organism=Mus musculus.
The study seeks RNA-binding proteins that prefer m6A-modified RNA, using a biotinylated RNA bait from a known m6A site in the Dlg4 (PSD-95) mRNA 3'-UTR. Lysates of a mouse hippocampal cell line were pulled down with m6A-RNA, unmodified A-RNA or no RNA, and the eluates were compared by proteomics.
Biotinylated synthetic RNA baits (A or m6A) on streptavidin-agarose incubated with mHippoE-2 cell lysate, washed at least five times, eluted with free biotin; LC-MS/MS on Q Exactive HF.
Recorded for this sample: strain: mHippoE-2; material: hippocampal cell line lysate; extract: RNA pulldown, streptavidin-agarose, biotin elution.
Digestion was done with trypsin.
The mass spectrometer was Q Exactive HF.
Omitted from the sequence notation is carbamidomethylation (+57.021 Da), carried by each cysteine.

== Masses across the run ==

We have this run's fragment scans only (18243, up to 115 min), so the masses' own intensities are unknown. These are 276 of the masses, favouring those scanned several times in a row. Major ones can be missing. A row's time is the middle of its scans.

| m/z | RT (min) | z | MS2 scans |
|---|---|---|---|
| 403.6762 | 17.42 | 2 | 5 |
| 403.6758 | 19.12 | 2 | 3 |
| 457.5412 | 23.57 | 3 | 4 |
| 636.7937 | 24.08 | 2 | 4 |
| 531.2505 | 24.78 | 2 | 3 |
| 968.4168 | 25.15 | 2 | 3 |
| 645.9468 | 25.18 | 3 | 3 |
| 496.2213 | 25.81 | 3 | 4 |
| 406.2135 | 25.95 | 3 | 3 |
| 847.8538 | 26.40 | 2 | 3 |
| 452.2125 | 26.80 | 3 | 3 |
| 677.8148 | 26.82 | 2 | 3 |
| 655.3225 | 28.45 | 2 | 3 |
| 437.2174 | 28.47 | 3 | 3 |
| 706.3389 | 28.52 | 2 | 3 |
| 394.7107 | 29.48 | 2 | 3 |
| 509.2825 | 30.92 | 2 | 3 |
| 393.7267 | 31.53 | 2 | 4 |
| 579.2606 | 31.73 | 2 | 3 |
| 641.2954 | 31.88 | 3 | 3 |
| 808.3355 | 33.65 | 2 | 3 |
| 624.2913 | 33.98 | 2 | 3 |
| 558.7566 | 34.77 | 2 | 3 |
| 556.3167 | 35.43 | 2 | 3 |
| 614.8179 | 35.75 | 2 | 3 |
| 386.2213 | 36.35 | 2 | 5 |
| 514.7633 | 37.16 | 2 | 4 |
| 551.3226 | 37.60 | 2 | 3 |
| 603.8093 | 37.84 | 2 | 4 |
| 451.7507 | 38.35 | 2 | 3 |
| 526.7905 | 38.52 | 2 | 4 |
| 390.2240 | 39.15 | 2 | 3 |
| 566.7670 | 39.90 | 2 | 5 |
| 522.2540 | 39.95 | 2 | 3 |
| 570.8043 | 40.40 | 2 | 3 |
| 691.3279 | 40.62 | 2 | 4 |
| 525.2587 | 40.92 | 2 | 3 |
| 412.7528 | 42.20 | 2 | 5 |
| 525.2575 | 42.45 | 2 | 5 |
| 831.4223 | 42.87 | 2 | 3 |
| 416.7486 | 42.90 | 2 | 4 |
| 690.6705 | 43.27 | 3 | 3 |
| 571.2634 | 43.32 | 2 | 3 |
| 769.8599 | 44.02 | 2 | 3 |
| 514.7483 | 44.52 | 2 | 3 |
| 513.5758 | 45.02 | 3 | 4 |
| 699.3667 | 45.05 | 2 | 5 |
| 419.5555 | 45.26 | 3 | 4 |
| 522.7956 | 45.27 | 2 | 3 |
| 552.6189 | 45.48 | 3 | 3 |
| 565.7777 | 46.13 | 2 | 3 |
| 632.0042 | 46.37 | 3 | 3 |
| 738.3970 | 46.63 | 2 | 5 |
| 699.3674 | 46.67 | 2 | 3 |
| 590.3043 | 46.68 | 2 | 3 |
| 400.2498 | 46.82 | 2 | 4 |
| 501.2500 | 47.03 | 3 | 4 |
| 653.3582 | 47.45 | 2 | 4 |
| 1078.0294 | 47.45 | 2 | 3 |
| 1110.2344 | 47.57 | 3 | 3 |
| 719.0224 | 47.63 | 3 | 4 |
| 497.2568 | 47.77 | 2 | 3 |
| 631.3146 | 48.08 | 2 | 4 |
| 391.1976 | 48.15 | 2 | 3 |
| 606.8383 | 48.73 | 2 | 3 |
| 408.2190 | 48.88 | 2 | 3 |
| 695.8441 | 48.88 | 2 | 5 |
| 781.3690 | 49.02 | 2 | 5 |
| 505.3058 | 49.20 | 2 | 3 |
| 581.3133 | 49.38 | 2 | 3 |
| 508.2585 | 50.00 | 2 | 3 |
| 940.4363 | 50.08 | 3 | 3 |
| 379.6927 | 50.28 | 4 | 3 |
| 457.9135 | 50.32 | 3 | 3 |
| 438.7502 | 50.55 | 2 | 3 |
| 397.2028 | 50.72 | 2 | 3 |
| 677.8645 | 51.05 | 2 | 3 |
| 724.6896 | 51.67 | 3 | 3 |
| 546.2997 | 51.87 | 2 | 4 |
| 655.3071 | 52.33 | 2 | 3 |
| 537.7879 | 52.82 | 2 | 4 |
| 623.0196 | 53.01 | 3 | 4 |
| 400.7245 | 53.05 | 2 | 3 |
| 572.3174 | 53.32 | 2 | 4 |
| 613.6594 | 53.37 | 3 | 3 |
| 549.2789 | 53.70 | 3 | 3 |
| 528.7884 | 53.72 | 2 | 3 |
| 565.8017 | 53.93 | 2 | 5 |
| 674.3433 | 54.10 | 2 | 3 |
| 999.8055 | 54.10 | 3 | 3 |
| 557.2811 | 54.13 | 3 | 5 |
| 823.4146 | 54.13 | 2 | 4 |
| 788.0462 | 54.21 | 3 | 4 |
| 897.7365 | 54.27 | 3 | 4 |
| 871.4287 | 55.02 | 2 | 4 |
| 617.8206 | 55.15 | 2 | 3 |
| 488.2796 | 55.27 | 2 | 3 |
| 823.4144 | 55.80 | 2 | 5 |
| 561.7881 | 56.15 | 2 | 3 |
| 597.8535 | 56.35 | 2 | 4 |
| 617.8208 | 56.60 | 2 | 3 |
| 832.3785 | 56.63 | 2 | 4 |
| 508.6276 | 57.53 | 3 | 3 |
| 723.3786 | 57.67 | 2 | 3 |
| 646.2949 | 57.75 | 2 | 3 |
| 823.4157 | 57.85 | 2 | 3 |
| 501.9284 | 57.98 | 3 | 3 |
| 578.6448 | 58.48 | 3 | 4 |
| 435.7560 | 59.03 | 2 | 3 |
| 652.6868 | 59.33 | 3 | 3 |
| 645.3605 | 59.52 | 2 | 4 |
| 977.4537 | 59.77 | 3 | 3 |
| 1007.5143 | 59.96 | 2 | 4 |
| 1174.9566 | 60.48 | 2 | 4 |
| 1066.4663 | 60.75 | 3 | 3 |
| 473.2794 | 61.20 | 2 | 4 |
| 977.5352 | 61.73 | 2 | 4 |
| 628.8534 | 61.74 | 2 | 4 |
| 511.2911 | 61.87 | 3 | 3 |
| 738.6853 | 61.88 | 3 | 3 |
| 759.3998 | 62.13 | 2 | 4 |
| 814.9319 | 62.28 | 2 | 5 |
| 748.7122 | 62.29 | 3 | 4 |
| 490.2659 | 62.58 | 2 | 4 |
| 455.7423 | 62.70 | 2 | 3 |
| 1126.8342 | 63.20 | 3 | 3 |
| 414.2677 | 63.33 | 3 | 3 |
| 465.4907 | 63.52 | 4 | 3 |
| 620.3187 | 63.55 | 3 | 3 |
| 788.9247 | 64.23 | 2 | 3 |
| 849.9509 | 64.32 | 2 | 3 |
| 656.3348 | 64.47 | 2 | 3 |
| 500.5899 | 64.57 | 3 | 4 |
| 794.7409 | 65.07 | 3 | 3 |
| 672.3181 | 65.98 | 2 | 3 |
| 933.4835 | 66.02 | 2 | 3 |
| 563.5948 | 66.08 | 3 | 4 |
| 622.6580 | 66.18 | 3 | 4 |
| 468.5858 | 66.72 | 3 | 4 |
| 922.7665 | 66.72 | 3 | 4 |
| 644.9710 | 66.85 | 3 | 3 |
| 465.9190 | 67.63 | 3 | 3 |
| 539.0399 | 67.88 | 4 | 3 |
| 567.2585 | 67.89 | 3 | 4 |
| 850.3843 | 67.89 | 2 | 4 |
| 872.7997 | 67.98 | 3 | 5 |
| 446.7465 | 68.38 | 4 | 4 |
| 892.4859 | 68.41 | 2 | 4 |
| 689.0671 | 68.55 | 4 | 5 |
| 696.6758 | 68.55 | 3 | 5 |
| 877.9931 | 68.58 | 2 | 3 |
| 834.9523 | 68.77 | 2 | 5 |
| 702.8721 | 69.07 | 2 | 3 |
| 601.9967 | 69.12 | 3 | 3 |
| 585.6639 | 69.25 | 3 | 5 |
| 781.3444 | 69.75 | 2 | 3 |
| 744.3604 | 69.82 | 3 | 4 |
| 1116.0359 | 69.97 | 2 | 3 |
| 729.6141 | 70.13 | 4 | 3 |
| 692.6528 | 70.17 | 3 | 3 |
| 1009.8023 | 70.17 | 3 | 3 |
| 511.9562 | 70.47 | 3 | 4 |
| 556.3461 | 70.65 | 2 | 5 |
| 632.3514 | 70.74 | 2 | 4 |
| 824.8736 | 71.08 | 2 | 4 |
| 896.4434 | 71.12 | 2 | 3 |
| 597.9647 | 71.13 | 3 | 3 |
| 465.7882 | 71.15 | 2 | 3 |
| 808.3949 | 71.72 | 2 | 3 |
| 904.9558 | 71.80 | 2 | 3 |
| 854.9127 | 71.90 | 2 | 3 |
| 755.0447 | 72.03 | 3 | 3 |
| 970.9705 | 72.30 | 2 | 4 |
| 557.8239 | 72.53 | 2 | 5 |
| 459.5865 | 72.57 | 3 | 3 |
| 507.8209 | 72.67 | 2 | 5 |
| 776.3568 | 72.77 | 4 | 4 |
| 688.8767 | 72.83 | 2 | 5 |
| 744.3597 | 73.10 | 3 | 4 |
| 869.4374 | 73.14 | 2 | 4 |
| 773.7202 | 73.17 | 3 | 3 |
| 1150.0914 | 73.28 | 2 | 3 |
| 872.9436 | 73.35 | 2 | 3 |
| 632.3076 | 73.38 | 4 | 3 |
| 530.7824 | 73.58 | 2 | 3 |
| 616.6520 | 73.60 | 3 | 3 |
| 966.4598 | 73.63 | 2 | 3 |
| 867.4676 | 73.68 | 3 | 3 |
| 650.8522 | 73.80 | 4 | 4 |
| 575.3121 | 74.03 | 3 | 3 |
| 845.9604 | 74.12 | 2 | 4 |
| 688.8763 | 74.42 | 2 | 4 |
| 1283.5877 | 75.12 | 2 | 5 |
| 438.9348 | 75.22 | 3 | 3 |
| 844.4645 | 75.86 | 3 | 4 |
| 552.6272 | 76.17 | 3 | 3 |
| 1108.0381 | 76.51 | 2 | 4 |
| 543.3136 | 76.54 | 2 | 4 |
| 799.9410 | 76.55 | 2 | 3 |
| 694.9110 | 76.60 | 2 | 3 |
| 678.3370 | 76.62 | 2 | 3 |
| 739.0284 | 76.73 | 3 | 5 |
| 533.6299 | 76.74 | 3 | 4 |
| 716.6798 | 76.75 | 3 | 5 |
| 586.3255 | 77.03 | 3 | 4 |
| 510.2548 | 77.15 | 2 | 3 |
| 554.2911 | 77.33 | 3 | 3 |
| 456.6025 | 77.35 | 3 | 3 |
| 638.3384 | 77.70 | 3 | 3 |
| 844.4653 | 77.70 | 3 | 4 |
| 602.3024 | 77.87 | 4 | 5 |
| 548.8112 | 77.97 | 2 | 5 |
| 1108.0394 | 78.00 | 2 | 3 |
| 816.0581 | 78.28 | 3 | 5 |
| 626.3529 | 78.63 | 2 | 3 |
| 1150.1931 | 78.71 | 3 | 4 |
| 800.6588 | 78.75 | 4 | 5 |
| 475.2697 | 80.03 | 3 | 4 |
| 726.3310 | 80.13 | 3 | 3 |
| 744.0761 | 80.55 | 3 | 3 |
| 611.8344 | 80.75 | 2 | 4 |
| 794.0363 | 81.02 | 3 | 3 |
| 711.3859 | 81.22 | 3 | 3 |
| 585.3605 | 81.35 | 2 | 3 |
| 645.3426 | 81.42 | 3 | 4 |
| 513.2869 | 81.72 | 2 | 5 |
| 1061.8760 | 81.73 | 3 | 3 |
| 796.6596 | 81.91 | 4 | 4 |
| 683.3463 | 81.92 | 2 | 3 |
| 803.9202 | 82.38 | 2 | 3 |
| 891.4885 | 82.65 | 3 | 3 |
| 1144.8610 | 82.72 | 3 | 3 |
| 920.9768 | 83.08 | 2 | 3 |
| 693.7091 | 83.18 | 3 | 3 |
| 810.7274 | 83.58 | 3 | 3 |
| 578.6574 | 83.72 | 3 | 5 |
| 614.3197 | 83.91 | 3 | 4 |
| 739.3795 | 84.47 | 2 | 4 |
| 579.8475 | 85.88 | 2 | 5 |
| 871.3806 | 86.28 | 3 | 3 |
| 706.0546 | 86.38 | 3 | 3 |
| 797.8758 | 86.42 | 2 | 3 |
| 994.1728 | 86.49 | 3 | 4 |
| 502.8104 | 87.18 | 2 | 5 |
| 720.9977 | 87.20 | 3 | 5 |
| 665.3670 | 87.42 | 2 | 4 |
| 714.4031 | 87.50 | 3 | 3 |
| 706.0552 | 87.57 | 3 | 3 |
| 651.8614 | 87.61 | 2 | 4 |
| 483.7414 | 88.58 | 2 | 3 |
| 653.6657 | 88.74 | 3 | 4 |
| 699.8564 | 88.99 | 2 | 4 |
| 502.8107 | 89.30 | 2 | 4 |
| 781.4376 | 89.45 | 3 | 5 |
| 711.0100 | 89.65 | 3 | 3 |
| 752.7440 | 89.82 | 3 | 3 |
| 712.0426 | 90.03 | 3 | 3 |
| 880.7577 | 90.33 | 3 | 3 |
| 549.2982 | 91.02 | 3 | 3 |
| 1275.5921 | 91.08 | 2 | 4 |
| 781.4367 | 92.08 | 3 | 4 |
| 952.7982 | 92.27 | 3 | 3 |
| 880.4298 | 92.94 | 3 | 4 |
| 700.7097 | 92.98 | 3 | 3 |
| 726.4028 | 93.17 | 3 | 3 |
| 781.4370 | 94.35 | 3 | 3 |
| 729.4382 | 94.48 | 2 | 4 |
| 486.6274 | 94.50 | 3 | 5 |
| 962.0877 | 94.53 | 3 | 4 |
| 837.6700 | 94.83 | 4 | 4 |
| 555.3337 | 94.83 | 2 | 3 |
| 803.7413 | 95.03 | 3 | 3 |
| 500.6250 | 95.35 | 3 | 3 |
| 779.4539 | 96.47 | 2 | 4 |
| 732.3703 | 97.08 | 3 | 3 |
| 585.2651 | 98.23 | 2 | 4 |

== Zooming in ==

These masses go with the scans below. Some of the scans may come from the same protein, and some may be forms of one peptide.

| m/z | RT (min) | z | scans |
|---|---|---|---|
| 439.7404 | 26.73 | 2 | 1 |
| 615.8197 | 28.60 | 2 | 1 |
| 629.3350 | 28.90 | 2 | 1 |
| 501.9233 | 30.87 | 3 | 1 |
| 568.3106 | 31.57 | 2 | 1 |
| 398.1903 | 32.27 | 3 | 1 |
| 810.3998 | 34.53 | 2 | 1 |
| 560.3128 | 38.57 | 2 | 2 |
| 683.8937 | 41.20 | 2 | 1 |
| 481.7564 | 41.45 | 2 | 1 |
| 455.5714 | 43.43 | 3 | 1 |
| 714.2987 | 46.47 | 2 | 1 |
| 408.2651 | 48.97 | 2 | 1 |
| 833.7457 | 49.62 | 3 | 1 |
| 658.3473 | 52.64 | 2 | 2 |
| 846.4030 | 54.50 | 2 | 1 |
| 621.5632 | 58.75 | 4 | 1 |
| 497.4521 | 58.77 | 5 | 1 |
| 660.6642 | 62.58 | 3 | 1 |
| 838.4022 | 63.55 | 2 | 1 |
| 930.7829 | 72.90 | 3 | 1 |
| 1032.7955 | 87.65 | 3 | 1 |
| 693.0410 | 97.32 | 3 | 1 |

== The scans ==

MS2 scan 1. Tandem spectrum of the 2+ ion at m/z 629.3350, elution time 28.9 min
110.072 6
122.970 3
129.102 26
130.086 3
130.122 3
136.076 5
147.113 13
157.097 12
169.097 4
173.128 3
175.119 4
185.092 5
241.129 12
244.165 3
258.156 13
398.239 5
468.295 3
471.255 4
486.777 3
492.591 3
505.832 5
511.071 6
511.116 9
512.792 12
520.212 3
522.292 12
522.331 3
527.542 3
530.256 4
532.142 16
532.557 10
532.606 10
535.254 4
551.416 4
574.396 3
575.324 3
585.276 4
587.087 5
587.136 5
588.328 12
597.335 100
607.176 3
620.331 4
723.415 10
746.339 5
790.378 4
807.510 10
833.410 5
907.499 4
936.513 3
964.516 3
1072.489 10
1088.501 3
Peptide call: TRPLPGTPSGM(ox)K, 99%
Peak identities:
110.072 6 ?
122.970 3 ?
129.102 26 y1-H2O
130.086 3 y1-NH3
130.122 3 ?
136.076 5 ?
147.113 13 y1
157.097 12 ?
169.097 4 ?
173.128 3 ?
175.119 4 ?
185.092 5 ?
241.129 12 b2-NH3
244.165 3 ?
258.156 13 b2
398.239 5 ?
468.295 3 b4
471.255 4 y5-CH4SO
486.777 3 ?
492.591 3 ?
505.832 5 ?
511.071 6 ?
511.116 9 ?
512.792 12 ?
520.212 3 ?
522.292 12 ?
522.331 3 ?
527.542 3 ?
530.256 4 ?
532.142 16 ?
532.557 10 ?
532.606 10 ?
535.254 4 y5
551.416 4 ?
574.396 3 ?
575.324 3 ?
585.276 4 ?
587.087 5 ?
587.136 5 ?
588.328 12 ?
597.335 100 parent-CH4SO++
607.176 3 ?
620.331 4 parent-H2O++
723.415 10 b7
746.339 5 ?
790.378 4 y8
807.510 10 ?
833.410 5 ?
907.499 4 b9
936.513 3 y10-CH4SO
964.516 3 b10
1072.489 10 ?
1088.501 3 ?

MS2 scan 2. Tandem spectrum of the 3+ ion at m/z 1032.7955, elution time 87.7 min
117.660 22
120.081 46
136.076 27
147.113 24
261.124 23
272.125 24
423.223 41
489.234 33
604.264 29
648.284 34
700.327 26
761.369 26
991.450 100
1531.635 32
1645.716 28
Peptide call: IQM(ox)MQLQSTDPYLDDFYYQNYFEK, 50%; IQMM(ox)QLQSTDPYLDDFYYQNYFEK, 35%
The peaks do not settle the modification site.
Peak identities (top candidate):
117.660 22 ?
120.081 46 immonium F
136.076 27 immonium Y
147.113 24 y1
261.124 23 internal PY
272.125 24 ?
423.223 41 y3
489.234 33 internal DPYL
604.264 29 internal PYLDD
648.284 34 b5
700.327 26 y5
761.369 26 b6
991.450 100 y7
1531.635 32 y11
1645.716 28 ?

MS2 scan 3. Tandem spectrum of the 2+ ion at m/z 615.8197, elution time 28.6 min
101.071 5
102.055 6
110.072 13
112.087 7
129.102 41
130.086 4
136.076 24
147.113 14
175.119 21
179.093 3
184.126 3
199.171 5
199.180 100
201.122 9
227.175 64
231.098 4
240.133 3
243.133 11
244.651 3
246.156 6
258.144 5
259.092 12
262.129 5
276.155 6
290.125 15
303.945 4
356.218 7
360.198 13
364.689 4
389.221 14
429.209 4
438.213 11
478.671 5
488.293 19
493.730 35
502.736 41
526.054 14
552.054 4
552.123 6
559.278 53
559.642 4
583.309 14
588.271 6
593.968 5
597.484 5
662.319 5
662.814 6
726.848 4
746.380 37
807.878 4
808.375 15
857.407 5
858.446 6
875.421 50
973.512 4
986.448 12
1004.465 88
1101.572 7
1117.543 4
Peptide call: LLEEEEKNAR, 99%
Peak identities:
101.071 5 ?
102.055 6 immonium E
110.072 13 ?
112.087 7 immonium R-NH3
129.102 41 ?
130.086 4 ?
136.076 24 ?
147.113 14 ?
175.119 21 y1
179.093 3 ?
184.126 3 ?
199.171 5 ?
199.180 100 a2
201.122 9 ?
227.175 64 b2
231.098 4 internal EE-CO
240.133 3 internal EK-H2O
243.133 11 internal LE
244.651 3 ?
246.156 6 y2
258.144 5 internal EK
259.092 12 internal EE
262.129 5 ?
276.155 6 ?
290.125 15 ?
303.945 4 ?
356.218 7 b3
360.198 13 y3
364.689 4 y6-H2O++
389.221 14 ?
429.209 4 y7-H2O++
438.213 11 y7++
478.671 5 ?
488.293 19 y4
493.730 35 y8-H2O++
502.736 41 y8++
526.054 14 ?
552.054 4 ?
552.123 6 ?
559.278 53 y9++
559.642 4 ?
583.309 14 ?
588.271 6 ?
593.968 5 ?
597.484 5 ?
662.319 5 ?
662.814 6 ?
726.848 4 ?
746.380 37 y6
807.878 4 ?
808.375 15 ?
857.407 5 y7-H2O
858.446 6 ?
875.421 50 y7
973.512 4 ?
986.448 12 y8-H2O
1004.465 88 y8
1101.572 7 ?
1117.543 4 y9

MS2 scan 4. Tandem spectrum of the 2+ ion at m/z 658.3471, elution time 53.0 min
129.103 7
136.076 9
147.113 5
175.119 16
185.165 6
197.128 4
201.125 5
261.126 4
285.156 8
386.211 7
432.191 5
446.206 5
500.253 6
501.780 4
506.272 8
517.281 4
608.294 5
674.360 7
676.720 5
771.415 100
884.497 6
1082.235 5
Peptide call: VGQM(ox)LPPAPSFR, 99%
Peak identities:
129.103 7 a2
136.076 9 ?
147.113 5 ?
175.119 16 y1
185.165 6 ?
197.128 4 ?
201.125 5 ?
261.126 4 internal M(ox)L
285.156 8 b3
386.211 7 y7++
432.191 5 b4
446.206 5 internal GQM(ox)L
500.253 6 internal PAPSF
501.780 4 ?
506.272 8 y4
517.281 4 ?
608.294 5 ?
674.360 7 y6
676.720 5 ?
771.415 100 y7
884.497 6 y8
1082.235 5 ?

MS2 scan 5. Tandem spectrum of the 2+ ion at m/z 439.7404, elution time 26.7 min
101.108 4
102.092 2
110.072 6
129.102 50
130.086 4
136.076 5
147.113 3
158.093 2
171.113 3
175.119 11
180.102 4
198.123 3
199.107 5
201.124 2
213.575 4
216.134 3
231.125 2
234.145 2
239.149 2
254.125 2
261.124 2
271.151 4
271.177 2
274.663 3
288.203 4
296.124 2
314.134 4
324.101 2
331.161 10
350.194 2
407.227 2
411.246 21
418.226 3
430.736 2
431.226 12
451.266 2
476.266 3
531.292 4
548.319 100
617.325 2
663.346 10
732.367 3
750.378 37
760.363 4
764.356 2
Peptide call: KSDPYLR, 99%
Peak identities:
101.108 4 a1
102.092 2 ?
110.072 6 ?
129.102 50 ?
130.086 4 ?
136.076 5 immonium Y
147.113 3 ?
158.093 2 y1-NH3
171.113 3 ?
175.119 11 y1
180.102 4 ?
198.123 3 b2-H2O
199.107 5 b2-NH3
201.124 2 ?
213.575 4 ?
216.134 3 b2
231.125 2 ?
234.145 2 ?
239.149 2 ?
254.125 2 ?
261.124 2 internal PY
271.151 4 ?
271.177 2 y2-NH3
274.663 3 y4++
288.203 4 y2
296.124 2 ?
314.134 4 b3-NH3
324.101 2 ?
331.161 10 b3
350.194 2 ?
407.227 2 ?
411.246 21 ?
418.226 3 ?
430.736 2 parent-H2O++
431.226 12 parent-NH3++
451.266 2 y3
476.266 3 ?
531.292 4 y4-NH3
548.319 100 y4
617.325 2 ?
663.346 10 y5
732.367 3 y6-H2O
750.378 37 y6
760.363 4 ?
764.356 2 ?

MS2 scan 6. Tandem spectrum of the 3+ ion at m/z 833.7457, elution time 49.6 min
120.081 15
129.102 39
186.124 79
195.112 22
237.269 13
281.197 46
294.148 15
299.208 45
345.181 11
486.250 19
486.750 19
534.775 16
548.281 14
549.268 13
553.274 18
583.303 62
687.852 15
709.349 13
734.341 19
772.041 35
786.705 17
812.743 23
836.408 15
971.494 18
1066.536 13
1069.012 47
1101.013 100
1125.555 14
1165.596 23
Peptide call: GKLPGQERPSDDHFVQIM(ox)CIR, 90%
Peak identities:
120.081 15 immonium F
129.102 39 ?
186.124 79 b2
195.112 22 ?
237.269 13 ?
281.197 46 b3-H2O
294.148 15 ?
299.208 45 b3
345.181 11 ?
486.250 19 ?
486.750 19 ?
534.775 16 ?
548.281 14 ?
549.268 13 ?
553.274 18 ?
583.303 62 b11++
687.852 15 ?
709.349 13 b13++
734.341 19 y18+++
772.041 35 y19+++
786.705 17 ?
812.743 23 ?
836.408 15 y6
971.494 18 ?
1066.536 13 ?
1069.012 47 y18-CH4SO++
1101.013 100 y18++
1125.555 14 ?
1165.596 23 b11

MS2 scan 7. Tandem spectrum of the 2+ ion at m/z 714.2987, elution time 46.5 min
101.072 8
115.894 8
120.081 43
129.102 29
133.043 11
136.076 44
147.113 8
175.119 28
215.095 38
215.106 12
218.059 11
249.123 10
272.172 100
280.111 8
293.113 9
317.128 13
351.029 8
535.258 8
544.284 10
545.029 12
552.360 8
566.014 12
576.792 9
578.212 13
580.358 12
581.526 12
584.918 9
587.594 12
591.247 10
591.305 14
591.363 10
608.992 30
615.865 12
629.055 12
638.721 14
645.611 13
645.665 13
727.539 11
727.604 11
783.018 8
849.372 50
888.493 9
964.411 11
Peptide call: VGCFDPYSDDPR, 90%
Peak identities:
101.072 8 ?
115.894 8 ?
120.081 43 immonium F
129.102 29 a2
133.043 11 immonium C(cam)
136.076 44 immonium Y
147.113 8 ?
175.119 28 y1
215.095 38 ?
215.106 12 ?
218.059 11 internal GC
249.123 10 ?
272.172 100 y2
280.111 8 ?
293.113 9 ?
317.128 13 b3
351.029 8 ?
535.258 8 ?
544.284 10 ?
545.029 12 ?
552.360 8 ?
566.014 12 ?
576.792 9 ?
578.212 13 internal PYSDD
580.358 12 ?
581.526 12 ?
584.918 9 ?
587.594 12 ?
591.247 10 ?
591.305 14 ?
591.363 10 ?
608.992 30 ?
615.865 12 ?
629.055 12 ?
638.721 14 ?
645.611 13 ?
645.665 13 ?
727.539 11 ?
727.604 11 ?
783.018 8 ?
849.372 50 y7
888.493 9 ?
964.411 11 y8

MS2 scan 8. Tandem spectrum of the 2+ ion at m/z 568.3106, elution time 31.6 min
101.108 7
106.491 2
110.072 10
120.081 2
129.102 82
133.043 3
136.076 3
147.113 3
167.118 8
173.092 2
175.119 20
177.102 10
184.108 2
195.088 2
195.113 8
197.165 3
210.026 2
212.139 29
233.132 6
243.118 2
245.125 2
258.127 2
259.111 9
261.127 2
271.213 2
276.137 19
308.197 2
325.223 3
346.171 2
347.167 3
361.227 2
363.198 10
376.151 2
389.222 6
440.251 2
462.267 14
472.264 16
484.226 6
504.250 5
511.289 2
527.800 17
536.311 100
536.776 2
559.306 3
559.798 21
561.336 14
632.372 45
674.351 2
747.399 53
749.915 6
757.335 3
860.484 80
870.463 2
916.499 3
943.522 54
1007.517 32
Peptide call: KM(ox)IDAVVTSR, 99%
Peak identities:
101.108 7 a1
106.491 2 ?
110.072 10 ?
120.081 2 ?
129.102 82 ?
133.043 3 ?
136.076 3 ?
147.113 3 ?
167.118 8 ?
173.092 2 ?
175.119 20 y1
177.102 10 ?
184.108 2 ?
195.088 2 ?
195.113 8 ?
197.165 3 ?
210.026 2 ?
212.139 29 b2-CH4SO
233.132 6 internal M(ox)I-CO
243.118 2 ?
245.125 2 y2-NH3
258.127 2 b2-H2O
259.111 9 b2-NH3
261.127 2 internal M(ox)I
271.213 2 ?
276.137 19 b2
308.197 2 ?
325.223 3 b3-CH4SO
346.171 2 y3-NH3
347.167 3 ?
361.227 2 a3
363.198 10 y3
376.151 2 internal M(ox)ID
389.222 6 b3
440.251 2 b4-CH4SO
462.267 14 y4
472.264 16 ?
484.226 6 ?
504.250 5 b4
511.289 2 b5-CH4SO
527.800 17 ?
536.311 100 parent-CH4SO++
536.776 2 ?
559.306 3 parent-H2O++
559.798 21 parent-NH3++
561.336 14 y5
632.372 45 y6
674.351 2 b6
747.399 53 y7
749.915 6 ?
757.335 3 ?
860.484 80 y8
870.463 2 ?
916.499 3 ?
943.522 54 y9-CH4SO
1007.517 32 y9

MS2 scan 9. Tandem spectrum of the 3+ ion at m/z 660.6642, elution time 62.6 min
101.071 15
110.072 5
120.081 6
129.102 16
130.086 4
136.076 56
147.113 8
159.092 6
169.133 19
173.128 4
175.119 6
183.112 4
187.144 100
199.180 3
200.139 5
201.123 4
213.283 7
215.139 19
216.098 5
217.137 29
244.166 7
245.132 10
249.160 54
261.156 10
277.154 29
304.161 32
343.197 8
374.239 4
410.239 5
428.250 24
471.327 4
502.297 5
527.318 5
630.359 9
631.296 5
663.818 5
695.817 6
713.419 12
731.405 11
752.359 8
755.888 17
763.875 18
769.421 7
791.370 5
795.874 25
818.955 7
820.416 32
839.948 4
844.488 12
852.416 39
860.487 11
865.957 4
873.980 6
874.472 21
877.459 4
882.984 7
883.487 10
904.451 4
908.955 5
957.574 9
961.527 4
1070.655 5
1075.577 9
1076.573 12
Peptide call: YLLSLEEERPALM(ox)DER, 99%
Peak identities:
101.071 15 ?
110.072 5 ?
120.081 6 ?
129.102 16 ?
130.086 4 ?
136.076 56 immonium Y
147.113 8 ?
159.092 6 ?
169.133 19 ?
173.128 4 ?
175.119 6 y1
183.112 4 ?
187.144 100 ?
199.180 3 ?
200.139 5 ?
201.123 4 ?
213.283 7 ?
215.139 19 ?
216.098 5 ?
217.137 29 ?
244.166 7 ?
245.132 10 ?
249.160 54 a2
261.156 10 ?
277.154 29 b2
304.161 32 y2
343.197 8 ?
374.239 4 ?
410.239 5 ?
428.250 24 ?
471.327 4 ?
502.297 5 ?
527.318 5 ?
630.359 9 ?
631.296 5 y10++
663.818 5 y11-CH4SO++
695.817 6 y11++
713.419 12 ?
731.405 11 ?
752.359 8 y12++
755.888 17 ?
763.875 18 y13-CH4SO++
769.421 7 ?
791.370 5 ?
795.874 25 y13++
818.955 7 ?
820.416 32 y14-CH4SO++
839.948 4 ?
844.488 12 ?
852.416 39 y14++
860.487 11 ?
865.957 4 ?
873.980 6 ?
874.472 21 ?
877.459 4 ?
882.984 7 ?
883.487 10 ?
904.451 4 ?
908.955 5 y15++
957.574 9 ?
961.527 4 ?
1070.655 5 ?
1075.577 9 ?
1076.573 12 ?
Looks chimeric with: TIQVENSHLILTGAGALNK/3 at m/z 660.37, with 147.113 (y1), 215.139 (b2), 261.156 (y2), 343.197 (b3), 374.239 (y3), 502.297 (y5), 630.359 (y7), 731.405 (y8), 844.488 (y9), 957.574 (y10), 1070.655 (y11)

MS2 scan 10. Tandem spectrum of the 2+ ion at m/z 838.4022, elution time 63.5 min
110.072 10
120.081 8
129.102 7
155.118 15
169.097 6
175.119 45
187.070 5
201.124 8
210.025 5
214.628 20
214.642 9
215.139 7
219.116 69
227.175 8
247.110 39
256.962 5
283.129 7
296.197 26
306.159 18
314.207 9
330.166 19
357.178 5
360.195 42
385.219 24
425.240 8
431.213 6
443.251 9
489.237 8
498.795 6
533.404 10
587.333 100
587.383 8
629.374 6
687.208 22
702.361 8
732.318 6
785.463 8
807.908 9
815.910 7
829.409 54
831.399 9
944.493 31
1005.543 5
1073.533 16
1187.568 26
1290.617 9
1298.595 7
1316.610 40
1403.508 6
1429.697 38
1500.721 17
Peptide call: M(ox)VIENELEDPAIMR, 99%
Peak identities:
110.072 10 ?
120.081 8 ?
129.102 7 ?
155.118 15 ?
169.097 6 internal PA
175.119 45 y1
187.070 5 ?
201.124 8 ?
210.025 5 ?
214.628 20 ?
214.642 9 ?
215.139 7 ?
219.116 69 a2
227.175 8 ?
247.110 39 b2
256.962 5 ?
283.129 7 ?
296.197 26 b3-CH4SO
306.159 18 y2
314.207 9 ?
330.166 19 ?
357.178 5 internal IEN
360.195 42 b3
385.219 24 ?
425.240 8 b4-CH4SO
431.213 6 ?
443.251 9 ?
489.237 8 b4
498.795 6 ?
533.404 10 ?
587.333 100 y5
587.383 8 ?
629.374 6 ?
687.208 22 ?
702.361 8 y6
732.318 6 b6
785.463 8 ?
807.908 9 ?
815.910 7 ?
829.409 54 ?
831.399 9 y7
944.493 31 y8
1005.543 5 ?
1073.533 16 y9
1187.568 26 y10
1290.617 9 ?
1298.595 7 y11-H2O
1316.610 40 y11
1403.508 6 ?
1429.697 38 y12
1500.721 17 ?

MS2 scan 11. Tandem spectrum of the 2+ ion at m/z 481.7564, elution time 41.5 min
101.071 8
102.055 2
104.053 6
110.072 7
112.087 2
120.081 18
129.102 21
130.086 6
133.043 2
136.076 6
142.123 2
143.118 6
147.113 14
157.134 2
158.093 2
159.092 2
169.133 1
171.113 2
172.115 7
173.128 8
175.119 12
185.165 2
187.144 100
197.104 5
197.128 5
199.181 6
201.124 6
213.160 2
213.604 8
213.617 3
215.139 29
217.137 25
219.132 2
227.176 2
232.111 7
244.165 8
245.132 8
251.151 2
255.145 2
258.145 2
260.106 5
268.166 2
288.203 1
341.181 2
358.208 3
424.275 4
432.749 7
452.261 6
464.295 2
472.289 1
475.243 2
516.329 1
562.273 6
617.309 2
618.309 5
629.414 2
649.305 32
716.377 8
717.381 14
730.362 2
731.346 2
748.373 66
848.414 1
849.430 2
Peptide call: TIVSSWNR, 99%
Peak identities:
101.071 8 ?
102.055 2 ?
104.053 6 ?
110.072 7 ?
112.087 2 immonium R-NH3
120.081 18 ?
129.102 21 ?
130.086 6 ?
133.043 2 ?
136.076 6 ?
142.123 2 ?
143.118 6 ?
147.113 14 ?
157.134 2 ?
158.093 2 y1-NH3
159.092 2 immonium W
169.133 1 ?
171.113 2 ?
172.115 7 ?
173.128 8 ?
175.119 12 y1
185.165 2 internal IV-CO
187.144 100 a2
197.104 5 ?
197.128 5 b2-H2O
199.181 6 ?
201.124 6 ?
213.160 2 internal IV
213.604 8 ?
213.617 3 ?
215.139 29 b2
217.137 25 ?
219.132 2 ?
227.176 2 ?
232.111 7 ?
244.165 8 ?
245.132 8 ?
251.151 2 ?
255.145 2 ?
258.145 2 ?
260.106 5 ?
268.166 2 ?
288.203 1 ?
341.181 2 ?
358.208 3 ?
424.275 4 ?
432.749 7 ?
452.261 6 ?
464.295 2 ?
472.289 1 ?
475.243 2 y3
516.329 1 ?
562.273 6 y4
617.309 2 ?
618.309 5 ?
629.414 2 ?
649.305 32 y5
716.377 8 ?
717.381 14 ?
730.362 2 y6-H2O
731.346 2 y6-NH3
748.373 66 y6
848.414 1 ?
849.430 2 ?

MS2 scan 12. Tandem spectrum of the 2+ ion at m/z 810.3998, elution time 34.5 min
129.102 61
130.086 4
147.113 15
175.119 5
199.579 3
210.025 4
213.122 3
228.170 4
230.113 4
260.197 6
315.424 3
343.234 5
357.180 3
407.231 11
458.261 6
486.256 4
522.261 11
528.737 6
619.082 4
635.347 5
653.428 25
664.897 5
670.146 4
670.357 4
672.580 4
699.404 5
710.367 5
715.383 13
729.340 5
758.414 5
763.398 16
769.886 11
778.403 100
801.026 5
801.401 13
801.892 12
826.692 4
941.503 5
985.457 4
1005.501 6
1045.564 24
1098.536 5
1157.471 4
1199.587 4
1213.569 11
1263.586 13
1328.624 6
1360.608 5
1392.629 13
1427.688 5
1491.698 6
Peptide call: KVEEENQGAIDM(ox)IK, 99%
Peak identities:
129.102 61 y1-H2O
130.086 4 y1-NH3
147.113 15 y1
175.119 5 ?
199.579 3 ?
210.025 4 ?
213.122 3 ?
228.170 4 b2
230.113 4 ?
260.197 6 y2
315.424 3 ?
343.234 5 y3-CH4SO
357.180 3 ?
407.231 11 y3
458.261 6 a4
486.256 4 b4
522.261 11 y4
528.737 6 ?
619.082 4 ?
635.347 5 y5
653.428 25 ?
664.897 5 ?
670.146 4 ?
670.357 4 ?
672.580 4 ?
699.404 5 y7-CH4SO
710.367 5 ?
715.383 13 ?
729.340 5 b6
758.414 5 ?
763.398 16 y7
769.886 11 ?
778.403 100 parent-CH4SO++
801.026 5 ?
801.401 13 parent-H2O++
801.892 12 parent-NH3++
826.692 4 ?
941.503 5 y9-CH4SO
985.457 4 b9
1005.501 6 y9
1045.564 24 ?
1098.536 5 b10
1157.471 4 ?
1199.587 4 y11-CH4SO
1213.569 11 b11
1263.586 13 y11
1328.624 6 y12-CH4SO
1360.608 5 b12
1392.629 13 y12
1427.688 5 ?
1491.698 6 y13

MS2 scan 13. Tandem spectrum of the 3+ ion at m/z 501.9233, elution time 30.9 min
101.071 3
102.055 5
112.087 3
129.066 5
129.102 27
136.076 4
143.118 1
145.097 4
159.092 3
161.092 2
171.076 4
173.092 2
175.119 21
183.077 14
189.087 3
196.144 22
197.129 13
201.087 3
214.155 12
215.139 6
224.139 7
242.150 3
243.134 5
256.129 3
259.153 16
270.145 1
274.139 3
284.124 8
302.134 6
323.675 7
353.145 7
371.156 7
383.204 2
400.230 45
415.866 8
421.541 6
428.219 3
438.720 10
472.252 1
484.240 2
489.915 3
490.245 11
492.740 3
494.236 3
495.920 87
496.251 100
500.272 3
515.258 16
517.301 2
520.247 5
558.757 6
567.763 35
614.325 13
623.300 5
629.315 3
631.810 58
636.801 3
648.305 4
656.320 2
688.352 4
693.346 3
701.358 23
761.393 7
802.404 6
Peptide call: QIKEETEEWRR, 99%
Peak identities:
101.071 3 a1
102.055 5 immonium E
112.087 3 immonium R-NH3
129.066 5 ?
129.102 27 ?
136.076 4 ?
143.118 1 ?
145.097 4 ?
159.092 3 immonium W
161.092 2 ?
171.076 4 ?
173.092 2 ?
175.119 21 y1
183.077 14 ?
189.087 3 ?
196.144 22 ?
197.129 13 ?
201.087 3 ?
214.155 12 a2
215.139 6 ?
224.139 7 b2-H2O
242.150 3 b2
243.134 5 ?
256.129 3 ?
259.153 16 y3++
270.145 1 ?
274.139 3 ?
284.124 8 ?
302.134 6 ?
323.675 7 y4++
353.145 7 ?
371.156 7 ?
383.204 2 ?
400.230 45 ?
415.866 8 ?
421.541 6 y9+++
428.219 3 ?
438.720 10 y6++
472.252 1 ?
484.240 2 ?
489.915 3 ?
490.245 11 ?
492.740 3 ?
494.236 3 b8++
495.920 87 parent-H2O+++
496.251 100 parent-NH3+++
500.272 3 y3-NH3
515.258 16 ?
517.301 2 y3
520.247 5 ?
558.757 6 y8-H2O++
567.763 35 y8++
614.325 13 ?
623.300 5 y9-NH3++
629.315 3 y4-NH3
631.810 58 y9++
636.801 3 ?
648.305 4 ?
656.320 2 b10-H2O++
688.352 4 y10++
693.346 3 ?
701.358 23 ?
761.393 7 ?
802.404 6 ?

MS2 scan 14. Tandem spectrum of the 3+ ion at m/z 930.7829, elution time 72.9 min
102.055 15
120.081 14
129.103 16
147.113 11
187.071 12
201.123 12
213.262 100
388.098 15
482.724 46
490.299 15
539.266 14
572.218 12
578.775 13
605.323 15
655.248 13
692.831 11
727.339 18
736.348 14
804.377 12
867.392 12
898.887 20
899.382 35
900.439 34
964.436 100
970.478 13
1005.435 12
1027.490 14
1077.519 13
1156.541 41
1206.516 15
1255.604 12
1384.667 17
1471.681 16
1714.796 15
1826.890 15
Peptide call: not identified

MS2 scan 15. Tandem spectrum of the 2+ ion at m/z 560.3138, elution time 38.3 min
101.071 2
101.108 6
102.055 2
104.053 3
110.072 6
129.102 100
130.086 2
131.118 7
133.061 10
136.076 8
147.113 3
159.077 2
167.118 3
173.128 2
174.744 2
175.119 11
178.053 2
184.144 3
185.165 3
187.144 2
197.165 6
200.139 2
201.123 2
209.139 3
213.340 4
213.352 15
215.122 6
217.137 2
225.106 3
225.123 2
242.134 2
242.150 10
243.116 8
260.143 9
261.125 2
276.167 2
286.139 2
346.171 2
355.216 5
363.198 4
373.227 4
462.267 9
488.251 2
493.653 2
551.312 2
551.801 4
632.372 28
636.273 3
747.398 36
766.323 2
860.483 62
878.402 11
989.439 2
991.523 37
Compared with scan 8, the neutral mass is about 15.99 Da lighter. Recurring here: scan 8's y1, y3, y4, y6, y7 and y8. Moved by the same mass: that scan's b2 to 260.143, b3 to 373.227, b4 to 488.251, y9 to 991.523.
Peptide call: KMIDAVVTSR, 99%
Peak identities:
101.071 2 ?
101.108 6 a1
102.055 2 ?
104.053 3 immonium M
110.072 6 ?
129.102 100 ?
130.086 2 ?
131.118 7 ?
133.061 10 ?
136.076 8 ?
147.113 3 ?
159.077 2 ?
167.118 3 ?
173.128 2 internal VT-CO
174.744 2 ?
175.119 11 y1
178.053 2 ?
184.144 3 ?
185.165 3 ?
187.144 2 ?
197.165 6 ?
200.139 2 ?
201.123 2 internal VT
209.139 3 ?
213.340 4 ?
213.352 15 ?
215.122 6 ?
217.137 2 ?
225.106 3 ?
225.123 2 ?
242.134 2 b2-H2O
242.150 10 ?
243.116 8 b2-NH3
260.143 9 b2
261.125 2 ?
276.167 2 ?
286.139 2 internal DAV
346.171 2 y3-NH3
355.216 5 b3-H2O
363.198 4 y3
373.227 4 b3
462.267 9 y4
488.251 2 b4
493.653 2 ?
551.312 2 parent-H2O++
551.801 4 parent-NH3++
632.372 28 y6
636.273 3 ?
747.398 36 y7
766.323 2 ?
860.483 62 y8
878.402 11 ?
989.439 2 ?
991.523 37 y9

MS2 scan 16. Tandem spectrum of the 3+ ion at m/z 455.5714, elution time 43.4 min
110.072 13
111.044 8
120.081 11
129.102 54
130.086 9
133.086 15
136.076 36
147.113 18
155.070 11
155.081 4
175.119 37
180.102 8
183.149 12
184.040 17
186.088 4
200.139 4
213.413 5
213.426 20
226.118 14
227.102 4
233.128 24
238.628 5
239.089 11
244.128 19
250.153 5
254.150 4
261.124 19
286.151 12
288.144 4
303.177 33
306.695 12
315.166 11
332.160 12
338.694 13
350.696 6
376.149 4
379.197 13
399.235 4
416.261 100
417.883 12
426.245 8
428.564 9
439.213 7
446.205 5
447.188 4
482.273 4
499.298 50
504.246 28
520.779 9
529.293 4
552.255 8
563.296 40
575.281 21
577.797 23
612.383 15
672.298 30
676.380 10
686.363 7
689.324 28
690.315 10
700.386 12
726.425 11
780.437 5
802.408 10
Peptide call: KDPYANLM(ox)LQR, 99%
Peak identities:
110.072 13 ?
111.044 8 ?
120.081 11 ?
129.102 54 ?
130.086 9 ?
133.086 15 ?
136.076 36 immonium Y
147.113 18 ?
155.070 11 ?
155.081 4 ?
175.119 37 y1
180.102 8 ?
183.149 12 ?
184.040 17 ?
186.088 4 internal AN
200.139 4 ?
213.413 5 ?
213.426 20 ?
226.118 14 b2-H2O
227.102 4 b2-NH3
233.128 24 internal PY-CO
238.628 5 ?
239.089 11 ?
244.128 19 b2
250.153 5 ?
254.150 4 ?
261.124 19 internal PY
286.151 12 y2-NH3
288.144 4 b5++
303.177 33 y2
306.695 12 y5-CH4SO++
315.166 11 ?
332.160 12 internal PYA
338.694 13 y5++
350.696 6 ?
376.149 4 internal DPY
379.197 13 ?
399.235 4 y3-NH3
416.261 100 y3
417.883 12 ?
426.245 8 ?
428.564 9 ?
439.213 7 ?
446.205 5 internal PYAN
447.188 4 internal DPYA
482.273 4 ?
499.298 50 y4-CH4SO
504.246 28 b4
520.779 9 ?
529.293 4 ?
552.255 8 ?
563.296 40 y4
575.281 21 b5
577.797 23 ?
612.383 15 y5-CH4SO
672.298 30 b6-NH3
676.380 10 y5
686.363 7 ?
689.324 28 b6
690.315 10 ?
700.386 12 ?
726.425 11 y6-CH4SO
780.437 5 ?
802.408 10 b7

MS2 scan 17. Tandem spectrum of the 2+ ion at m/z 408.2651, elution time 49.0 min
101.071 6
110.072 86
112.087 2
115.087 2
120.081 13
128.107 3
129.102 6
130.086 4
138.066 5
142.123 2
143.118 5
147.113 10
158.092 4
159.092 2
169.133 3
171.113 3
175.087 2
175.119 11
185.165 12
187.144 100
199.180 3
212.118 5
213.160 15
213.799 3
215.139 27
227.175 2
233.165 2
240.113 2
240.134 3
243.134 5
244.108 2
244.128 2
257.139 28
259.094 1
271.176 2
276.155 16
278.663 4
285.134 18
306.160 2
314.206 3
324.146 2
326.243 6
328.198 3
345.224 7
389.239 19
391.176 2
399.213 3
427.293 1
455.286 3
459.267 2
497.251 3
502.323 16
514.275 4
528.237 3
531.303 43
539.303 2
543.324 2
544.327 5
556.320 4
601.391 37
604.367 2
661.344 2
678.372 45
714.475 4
Peptide call: TLVIIEK, 99%
Peak identities:
101.071 6 ?
110.072 86 ?
112.087 2 ?
115.087 2 ?
120.081 13 ?
128.107 3 ?
129.102 6 y1-H2O
130.086 4 y1-NH3
138.066 5 ?
142.123 2 ?
143.118 5 ?
147.113 10 y1
158.092 4 ?
159.092 2 ?
169.133 3 ?
171.113 3 ?
175.087 2 ?
175.119 11 ?
185.165 12 ?
187.144 100 a2
199.180 3 ?
212.118 5 ?
213.160 15 ?
213.799 3 ?
215.139 27 b2
227.175 2 ?
233.165 2 ?
240.113 2 ?
240.134 3 ?
243.134 5 ?
244.108 2 ?
244.128 2 ?
257.139 28 ?
259.094 1 ?
271.176 2 ?
276.155 16 y2
278.663 4 ?
285.134 18 ?
306.160 2 ?
314.206 3 b3
324.146 2 ?
326.243 6 internal LVI
328.198 3 ?
345.224 7 ?
389.239 19 y3
391.176 2 ?
399.213 3 ?
427.293 1 b4
455.286 3 internal VIIE
459.267 2 ?
497.251 3 ?
502.323 16 y4
514.275 4 ?
528.237 3 ?
531.303 43 ?
539.303 2 ?
543.324 2 ?
544.327 5 ?
556.320 4 ?
601.391 37 y5
604.367 2 ?
661.344 2 ?
678.372 45 ?
714.475 4 y6

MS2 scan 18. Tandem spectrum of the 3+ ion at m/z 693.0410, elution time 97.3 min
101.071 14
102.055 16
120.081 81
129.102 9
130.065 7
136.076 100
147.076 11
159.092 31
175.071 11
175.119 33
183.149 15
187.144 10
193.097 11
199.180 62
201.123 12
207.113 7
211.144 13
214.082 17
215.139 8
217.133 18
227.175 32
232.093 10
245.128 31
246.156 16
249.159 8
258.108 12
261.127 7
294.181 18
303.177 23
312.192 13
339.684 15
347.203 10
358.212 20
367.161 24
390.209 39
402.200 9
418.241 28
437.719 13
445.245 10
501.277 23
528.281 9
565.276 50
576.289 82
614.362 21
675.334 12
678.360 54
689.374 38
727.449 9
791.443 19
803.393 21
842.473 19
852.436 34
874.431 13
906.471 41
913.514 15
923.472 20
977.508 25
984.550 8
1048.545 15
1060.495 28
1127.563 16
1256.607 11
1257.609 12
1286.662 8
Peptide call: ILPFLSTEQAADILM(ox)ATAR, 99%
Peak identities:
101.071 14 immonium Q
102.055 16 immonium E
120.081 81 immonium F
129.102 9 ?
130.065 7 ?
136.076 100 ?
147.076 11 ?
159.092 31 ?
175.071 11 ?
175.119 33 y1
183.149 15 ?
187.144 10 ?
193.097 11 ?
199.180 62 a2
201.123 12 ?
207.113 7 ?
211.144 13 ?
214.082 17 ?
215.139 8 ?
217.133 18 ?
227.175 32 b2
232.093 10 ?
245.128 31 ?
246.156 16 y2
249.159 8 ?
258.108 12 internal AAD
261.127 7 ?
294.181 18 ?
303.177 23 ?
312.192 13 ?
339.684 15 y6++
347.203 10 y3
358.212 20 internal LPF
367.161 24 ?
390.209 39 ?
402.200 9 ?
418.241 28 y4
437.719 13 ?
445.245 10 internal PFLS
501.277 23 y5-CH4SO
528.281 9 ?
565.276 50 y5
576.289 82 ?
614.362 21 y6-CH4SO
675.334 12 internal PFLSTE
678.360 54 y6
689.374 38 ?
727.449 9 y7-CH4SO
791.443 19 y7
803.393 21 ?
842.473 19 y8-CH4SO
852.436 34 ?
874.431 13 ?
906.471 41 y8
913.514 15 y9-CH4SO
923.472 20 ?
977.508 25 y9
984.550 8 y10-CH4SO
1048.545 15 y10
1060.495 28 ?
1127.563 16 ?
1256.607 11 ?
1257.609 12 ?
1286.662 8 b12
Looks chimeric with: SSGYPLTIEGFAYLWSGAR/3 at m/z 692.35, with 175.071 (b2), 232.093 (b3), 303.177 (y3), 390.209 (y4), 576.289 (y5), 689.374 (y6), 852.436 (y7), 923.472 (y8), 1127.563 (y10), 1256.607 (y11)

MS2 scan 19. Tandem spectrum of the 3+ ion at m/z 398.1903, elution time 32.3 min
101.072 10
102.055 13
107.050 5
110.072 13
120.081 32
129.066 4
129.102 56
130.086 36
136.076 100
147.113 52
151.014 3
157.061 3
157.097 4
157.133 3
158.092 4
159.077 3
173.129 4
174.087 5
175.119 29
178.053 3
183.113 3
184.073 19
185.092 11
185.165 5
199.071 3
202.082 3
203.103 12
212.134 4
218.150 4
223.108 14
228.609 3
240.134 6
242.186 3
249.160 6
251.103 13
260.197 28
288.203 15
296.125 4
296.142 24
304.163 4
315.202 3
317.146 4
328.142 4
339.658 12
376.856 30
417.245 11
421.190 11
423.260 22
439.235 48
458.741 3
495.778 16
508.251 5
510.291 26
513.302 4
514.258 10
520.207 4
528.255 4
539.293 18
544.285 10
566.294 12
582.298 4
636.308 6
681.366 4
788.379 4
Peptide call: M(ox)EKDYSYLK, 99%
Peak identities:
101.072 10 ?
102.055 13 immonium E
107.050 5 ?
110.072 13 ?
120.081 32 ?
129.066 4 ?
129.102 56 y1-H2O
130.086 36 y1-NH3
136.076 100 immonium Y
147.113 52 y1
151.014 3 ?
157.061 3 ?
157.097 4 ?
157.133 3 ?
158.092 4 ?
159.077 3 ?
173.129 4 ?
174.087 5 ?
175.119 29 ?
178.053 3 ?
183.113 3 ?
184.073 19 ?
185.092 11 ?
185.165 5 ?
199.071 3 ?
202.082 3 ?
203.103 12 ?
212.134 4 y3++
218.150 4 ?
223.108 14 ?
228.609 3 ?
240.134 6 ?
242.186 3 y2-H2O
249.160 6 ?
251.103 13 ?
260.197 28 y2
288.203 15 ?
296.125 4 ?
296.142 24 ?
304.163 4 ?
315.202 3 ?
317.146 4 ?
328.142 4 ?
339.658 12 ?
376.856 30 parent-CH4SO+++
417.245 11 ?
421.190 11 ?
423.260 22 y3
439.235 48 ?
458.741 3 y7++
495.778 16 ?
508.251 5 ?
510.291 26 y4
513.302 4 ?
514.258 10 y8-H2O++
520.207 4 b4
528.255 4 ?
539.293 18 ?
544.285 10 ?
566.294 12 ?
582.298 4 ?
636.308 6 ?
681.366 4 ?
788.379 4 y6

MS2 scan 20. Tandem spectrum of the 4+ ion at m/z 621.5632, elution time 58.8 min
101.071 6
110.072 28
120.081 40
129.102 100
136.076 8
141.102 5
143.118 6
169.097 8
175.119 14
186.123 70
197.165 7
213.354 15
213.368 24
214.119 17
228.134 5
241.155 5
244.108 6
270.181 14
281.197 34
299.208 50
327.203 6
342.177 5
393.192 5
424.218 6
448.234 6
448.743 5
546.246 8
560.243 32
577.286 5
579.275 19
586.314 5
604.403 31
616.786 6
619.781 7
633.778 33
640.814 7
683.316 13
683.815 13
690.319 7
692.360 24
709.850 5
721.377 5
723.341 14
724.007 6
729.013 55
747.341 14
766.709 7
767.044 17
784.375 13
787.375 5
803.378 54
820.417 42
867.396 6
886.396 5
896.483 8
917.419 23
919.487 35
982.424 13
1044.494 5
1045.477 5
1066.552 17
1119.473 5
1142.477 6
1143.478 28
Compared with scan 6, this peptide measures about 15.99 Da lighter. Shared peaks include that scan's b2 and b3. Shifted by that mass, divided by the ion's charge: scan 6's y6 to 820.417, y18+++ to 729.013, y19+++ to 766.709.
Peptide call: GKLPGQERPSDDHFVQIMCIR, 99%
Peak identities:
101.071 6 immonium Q
110.072 28 immonium H
120.081 40 immonium F
129.102 100 ?
136.076 8 ?
141.102 5 b3-H2O++
143.118 6 ?
169.097 8 b2-NH3
175.119 14 y1
186.123 70 b2
197.165 7 ?
213.354 15 ?
213.368 24 ?
214.119 17 ?
228.134 5 internal VQ
241.155 5 ?
244.108 6 ?
270.181 14 ?
281.197 34 b3-H2O
299.208 50 b3
327.203 6 ?
342.177 5 ?
393.192 5 ?
424.218 6 ?
448.234 6 y3
448.743 5 ?
546.246 8 ?
560.243 32 ?
577.286 5 ?
579.275 19 y4
586.314 5 ?
604.403 31 ?
616.786 6 ?
619.781 7 ?
633.778 33 ?
640.814 7 b12++
683.316 13 ?
683.815 13 ?
690.319 7 ?
692.360 24 y5
709.850 5 ?
721.377 5 ?
723.341 14 ?
724.007 6 ?
729.013 55 y18+++
747.341 14 ?
766.709 7 y19+++
767.044 17 y19+++ iso1
784.375 13 ?
787.375 5 ?
803.378 54 ?
820.417 42 y6
867.396 6 ?
886.396 5 ?
896.483 8 ?
917.419 23 ?
919.487 35 y7
982.424 13 ?
1044.494 5 y17++
1045.477 5 ?
1066.552 17 y8
1119.473 5 ?
1142.477 6 ?
1143.478 28 ?

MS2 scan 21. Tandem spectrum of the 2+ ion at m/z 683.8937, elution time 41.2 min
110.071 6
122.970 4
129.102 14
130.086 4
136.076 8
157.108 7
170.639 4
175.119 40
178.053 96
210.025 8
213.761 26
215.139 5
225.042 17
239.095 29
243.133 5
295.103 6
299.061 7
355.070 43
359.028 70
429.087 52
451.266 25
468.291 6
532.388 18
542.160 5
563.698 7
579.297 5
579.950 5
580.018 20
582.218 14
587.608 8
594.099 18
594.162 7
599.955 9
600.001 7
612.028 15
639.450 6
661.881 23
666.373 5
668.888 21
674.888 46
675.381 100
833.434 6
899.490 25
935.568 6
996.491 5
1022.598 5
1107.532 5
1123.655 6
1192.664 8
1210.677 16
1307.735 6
Peptide call: RSTSPIIGSPPVR, 99%
Peak identities:
110.071 6 ?
122.970 4 ?
129.102 14 ?
130.086 4 ?
136.076 8 ?
157.108 7 y1-H2O
170.639 4 ?
175.119 40 y1
178.053 96 ?
210.025 8 ?
213.761 26 ?
215.139 5 ?
225.042 17 ?
239.095 29 ?
243.133 5 ?
295.103 6 ?
299.061 7 ?
355.070 43 ?
359.028 70 ?
429.087 52 ?
451.266 25 y4-NH3
468.291 6 y4
532.388 18 ?
542.160 5 ?
563.698 7 ?
579.297 5 ?
579.950 5 ?
580.018 20 ?
582.218 14 ?
587.608 8 ?
594.099 18 ?
594.162 7 ?
599.955 9 ?
600.001 7 ?
612.028 15 ?
639.450 6 ?
661.881 23 ?
666.373 5 ?
668.888 21 ?
674.888 46 parent-H2O++
675.381 100 parent-NH3++
833.434 6 ?
899.490 25 b9
935.568 6 y9
996.491 5 ?
1022.598 5 y10
1107.532 5 ?
1123.655 6 y11
1192.664 8 b12
1210.677 16 y12
1307.735 6 ?

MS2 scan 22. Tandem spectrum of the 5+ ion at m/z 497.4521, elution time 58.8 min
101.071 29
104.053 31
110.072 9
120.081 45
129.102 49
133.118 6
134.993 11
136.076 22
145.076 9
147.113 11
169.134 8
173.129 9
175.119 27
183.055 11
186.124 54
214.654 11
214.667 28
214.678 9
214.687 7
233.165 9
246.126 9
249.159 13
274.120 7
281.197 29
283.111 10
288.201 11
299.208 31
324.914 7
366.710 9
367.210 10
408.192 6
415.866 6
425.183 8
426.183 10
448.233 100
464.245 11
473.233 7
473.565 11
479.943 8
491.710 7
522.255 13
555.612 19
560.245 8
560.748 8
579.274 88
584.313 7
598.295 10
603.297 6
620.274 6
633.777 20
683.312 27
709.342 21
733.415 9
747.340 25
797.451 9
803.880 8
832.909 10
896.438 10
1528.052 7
Same neutral mass as scan 20, at another charge and at about the same time. Shared peaks include scan 20's b2, b3, y1, y3 and y4.
Peptide call: GKLPGQERPSDDHFVQIMCIR, 90%
Peak identities:
101.071 29 immonium Q
104.053 31 immonium M
110.072 9 immonium H
120.081 45 immonium F
129.102 49 ?
133.118 6 ?
134.993 11 ?
136.076 22 ?
145.076 9 ?
147.113 11 ?
169.134 8 ?
173.129 9 ?
175.119 27 y1
183.055 11 ?
186.124 54 b2
214.654 11 ?
214.667 28 ?
214.678 9 ?
214.687 7 ?
233.165 9 ?
246.126 9 internal CI-CO
249.159 13 ?
274.120 7 internal CI
281.197 29 b3-H2O
283.111 10 ?
288.201 11 y2
299.208 31 b3
324.914 7 ?
366.710 9 ?
367.210 10 ?
408.192 6 ?
415.866 6 ?
425.183 8 ?
426.183 10 ?
448.233 100 y3
464.245 11 ?
473.233 7 b13+++
473.565 11 b13+++ iso1
479.943 8 ?
491.710 7 ?
522.255 13 b14+++
555.612 19 ?
560.245 8 ?
560.748 8 ?
579.274 88 y4
584.313 7 ?
598.295 10 ?
603.297 6 ?
620.274 6 ?
633.777 20 ?
683.312 27 ?
709.342 21 b13++
733.415 9 ?
747.340 25 ?
797.451 9 ?
803.880 8 ?
832.909 10 ?
896.438 10 b16++
1528.052 7 ?

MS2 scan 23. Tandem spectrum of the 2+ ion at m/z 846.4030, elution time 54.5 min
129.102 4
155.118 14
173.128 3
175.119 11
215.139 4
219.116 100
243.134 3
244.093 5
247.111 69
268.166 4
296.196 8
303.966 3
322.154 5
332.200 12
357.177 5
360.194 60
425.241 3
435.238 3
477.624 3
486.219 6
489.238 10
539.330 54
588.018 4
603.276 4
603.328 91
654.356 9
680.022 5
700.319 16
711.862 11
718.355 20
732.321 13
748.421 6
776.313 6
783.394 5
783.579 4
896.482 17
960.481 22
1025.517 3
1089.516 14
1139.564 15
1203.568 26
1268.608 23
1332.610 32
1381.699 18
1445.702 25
Compared with scan 10, this peptide measures about 16.00 Da heavier. Shared peaks include scan 10's b2, b3, b4, b6 and y1. Shifted by that mass: that scan's y2 to 322.154, y5 to 603.328, y6 to 718.355, y8 to 960.481, y9 to 1089.516.
Peptide call: M(ox)VIENELEDPAIM(ox)R, 99%
Peak identities:
129.102 4 ?
155.118 14 ?
173.128 3 ?
175.119 11 y1
215.139 4 internal IE-CO
219.116 100 a2
243.134 3 internal IE
244.093 5 internal EN
247.111 69 b2
268.166 4 ?
296.196 8 b3-CH4SO
303.966 3 ?
322.154 5 y2
332.200 12 a3
357.177 5 internal IEN
360.194 60 b3
425.241 3 b4-CH4SO
435.238 3 y3
477.624 3 ?
486.219 6 internal IENE
489.238 10 b4
539.330 54 y5-CH4SO
588.018 4 ?
603.276 4 b5
603.328 91 y5
654.356 9 y6-CH4SO
680.022 5 ?
700.319 16 ?
711.862 11 ?
718.355 20 y6
732.321 13 b6
748.421 6 ?
776.313 6 ?
783.394 5 ?
783.579 4 ?
896.482 17 y8-CH4SO
960.481 22 y8
1025.517 3 ?
1089.516 14 y9
1139.564 15 y10-CH4SO
1203.568 26 y10
1268.608 23 y11-CH4SO
1332.610 32 y11
1381.699 18 y12-CH4SO
1445.702 25 y12

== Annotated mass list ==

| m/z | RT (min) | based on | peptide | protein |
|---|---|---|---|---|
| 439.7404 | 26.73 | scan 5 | KSDPYLR | Specc1 |
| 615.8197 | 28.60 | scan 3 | LLEEEEKNAR | Specc1 |
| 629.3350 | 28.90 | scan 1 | TRPLPGTPSGM(ox)K | Specc1 |
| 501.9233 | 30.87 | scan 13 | QIKEETEEWRR | Specc1 |
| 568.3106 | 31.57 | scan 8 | KM(ox)IDAVVTSR | Patl1 |
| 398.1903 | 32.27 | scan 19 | M(ox)EKDYSYLK | Specc1 |
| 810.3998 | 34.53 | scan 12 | KVEEENQGAIDM(ox)IK | Specc1 |
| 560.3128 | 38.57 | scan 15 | KMIDAVVTSR | Patl1 |
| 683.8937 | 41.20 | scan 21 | RSTSPIIGSPPVR | Patl1 |
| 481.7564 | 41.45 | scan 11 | TIVSSWNR | Exosc10 |
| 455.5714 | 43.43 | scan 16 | KDPYANLM(ox)LQR | Patl1 |
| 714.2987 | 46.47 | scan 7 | VGCFDPYSDDPR | Llgl1 |
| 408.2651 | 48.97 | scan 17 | TLVIIEK | Patl1 |
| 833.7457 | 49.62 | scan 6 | GKLPGQERPSDDHFVQIM(ox)CIR | Patl1 |
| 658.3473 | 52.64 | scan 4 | VGQM(ox)LPPAPSFR | Patl1 |
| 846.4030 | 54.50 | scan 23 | M(ox)VIENELEDPAIM(ox)R | Patl1 |
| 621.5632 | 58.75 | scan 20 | GKLPGQERPSDDHFVQIMCIR | Patl1 |
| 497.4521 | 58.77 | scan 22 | GKLPGQERPSDDHFVQIMCIR | Patl1 |
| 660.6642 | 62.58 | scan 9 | YLLSLEEERPALM(ox)DER | Patl1 |
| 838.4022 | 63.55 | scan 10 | M(ox)VIENELEDPAIMR | Patl1 |
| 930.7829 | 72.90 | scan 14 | not assigned | - |
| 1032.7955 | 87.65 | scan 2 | IQM(ox)MQLQSTDPYLDDFYYQNYFEK (site uncertain) | Patl1 |
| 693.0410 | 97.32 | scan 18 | ILPFLSTEQAADILM(ox)ATAR | Patl1 |

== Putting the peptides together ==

- Scans 1, 3, 5, 12, 13 and 19: 6 peptides of Cytospin-B (Specc1, Q5SXY1). These scans cover residues 22-33, 496-509, 622-630, 713-723, 753-762 and 904-910 of its 1067 residues.
- Scans 2, 4, 6, 8, 9, 10, 15, 16, 17, 18, 20, 21, 22 and 23: 10 peptides of Protein PAT1 homolog 1 (Patl1, Q3TC46). These scans cover residues 93-106, 176-188, 305-316, 398-408, 416-439, 495-504, 522-528, 543-558, 571-591 and 600-618 of its 770 residues.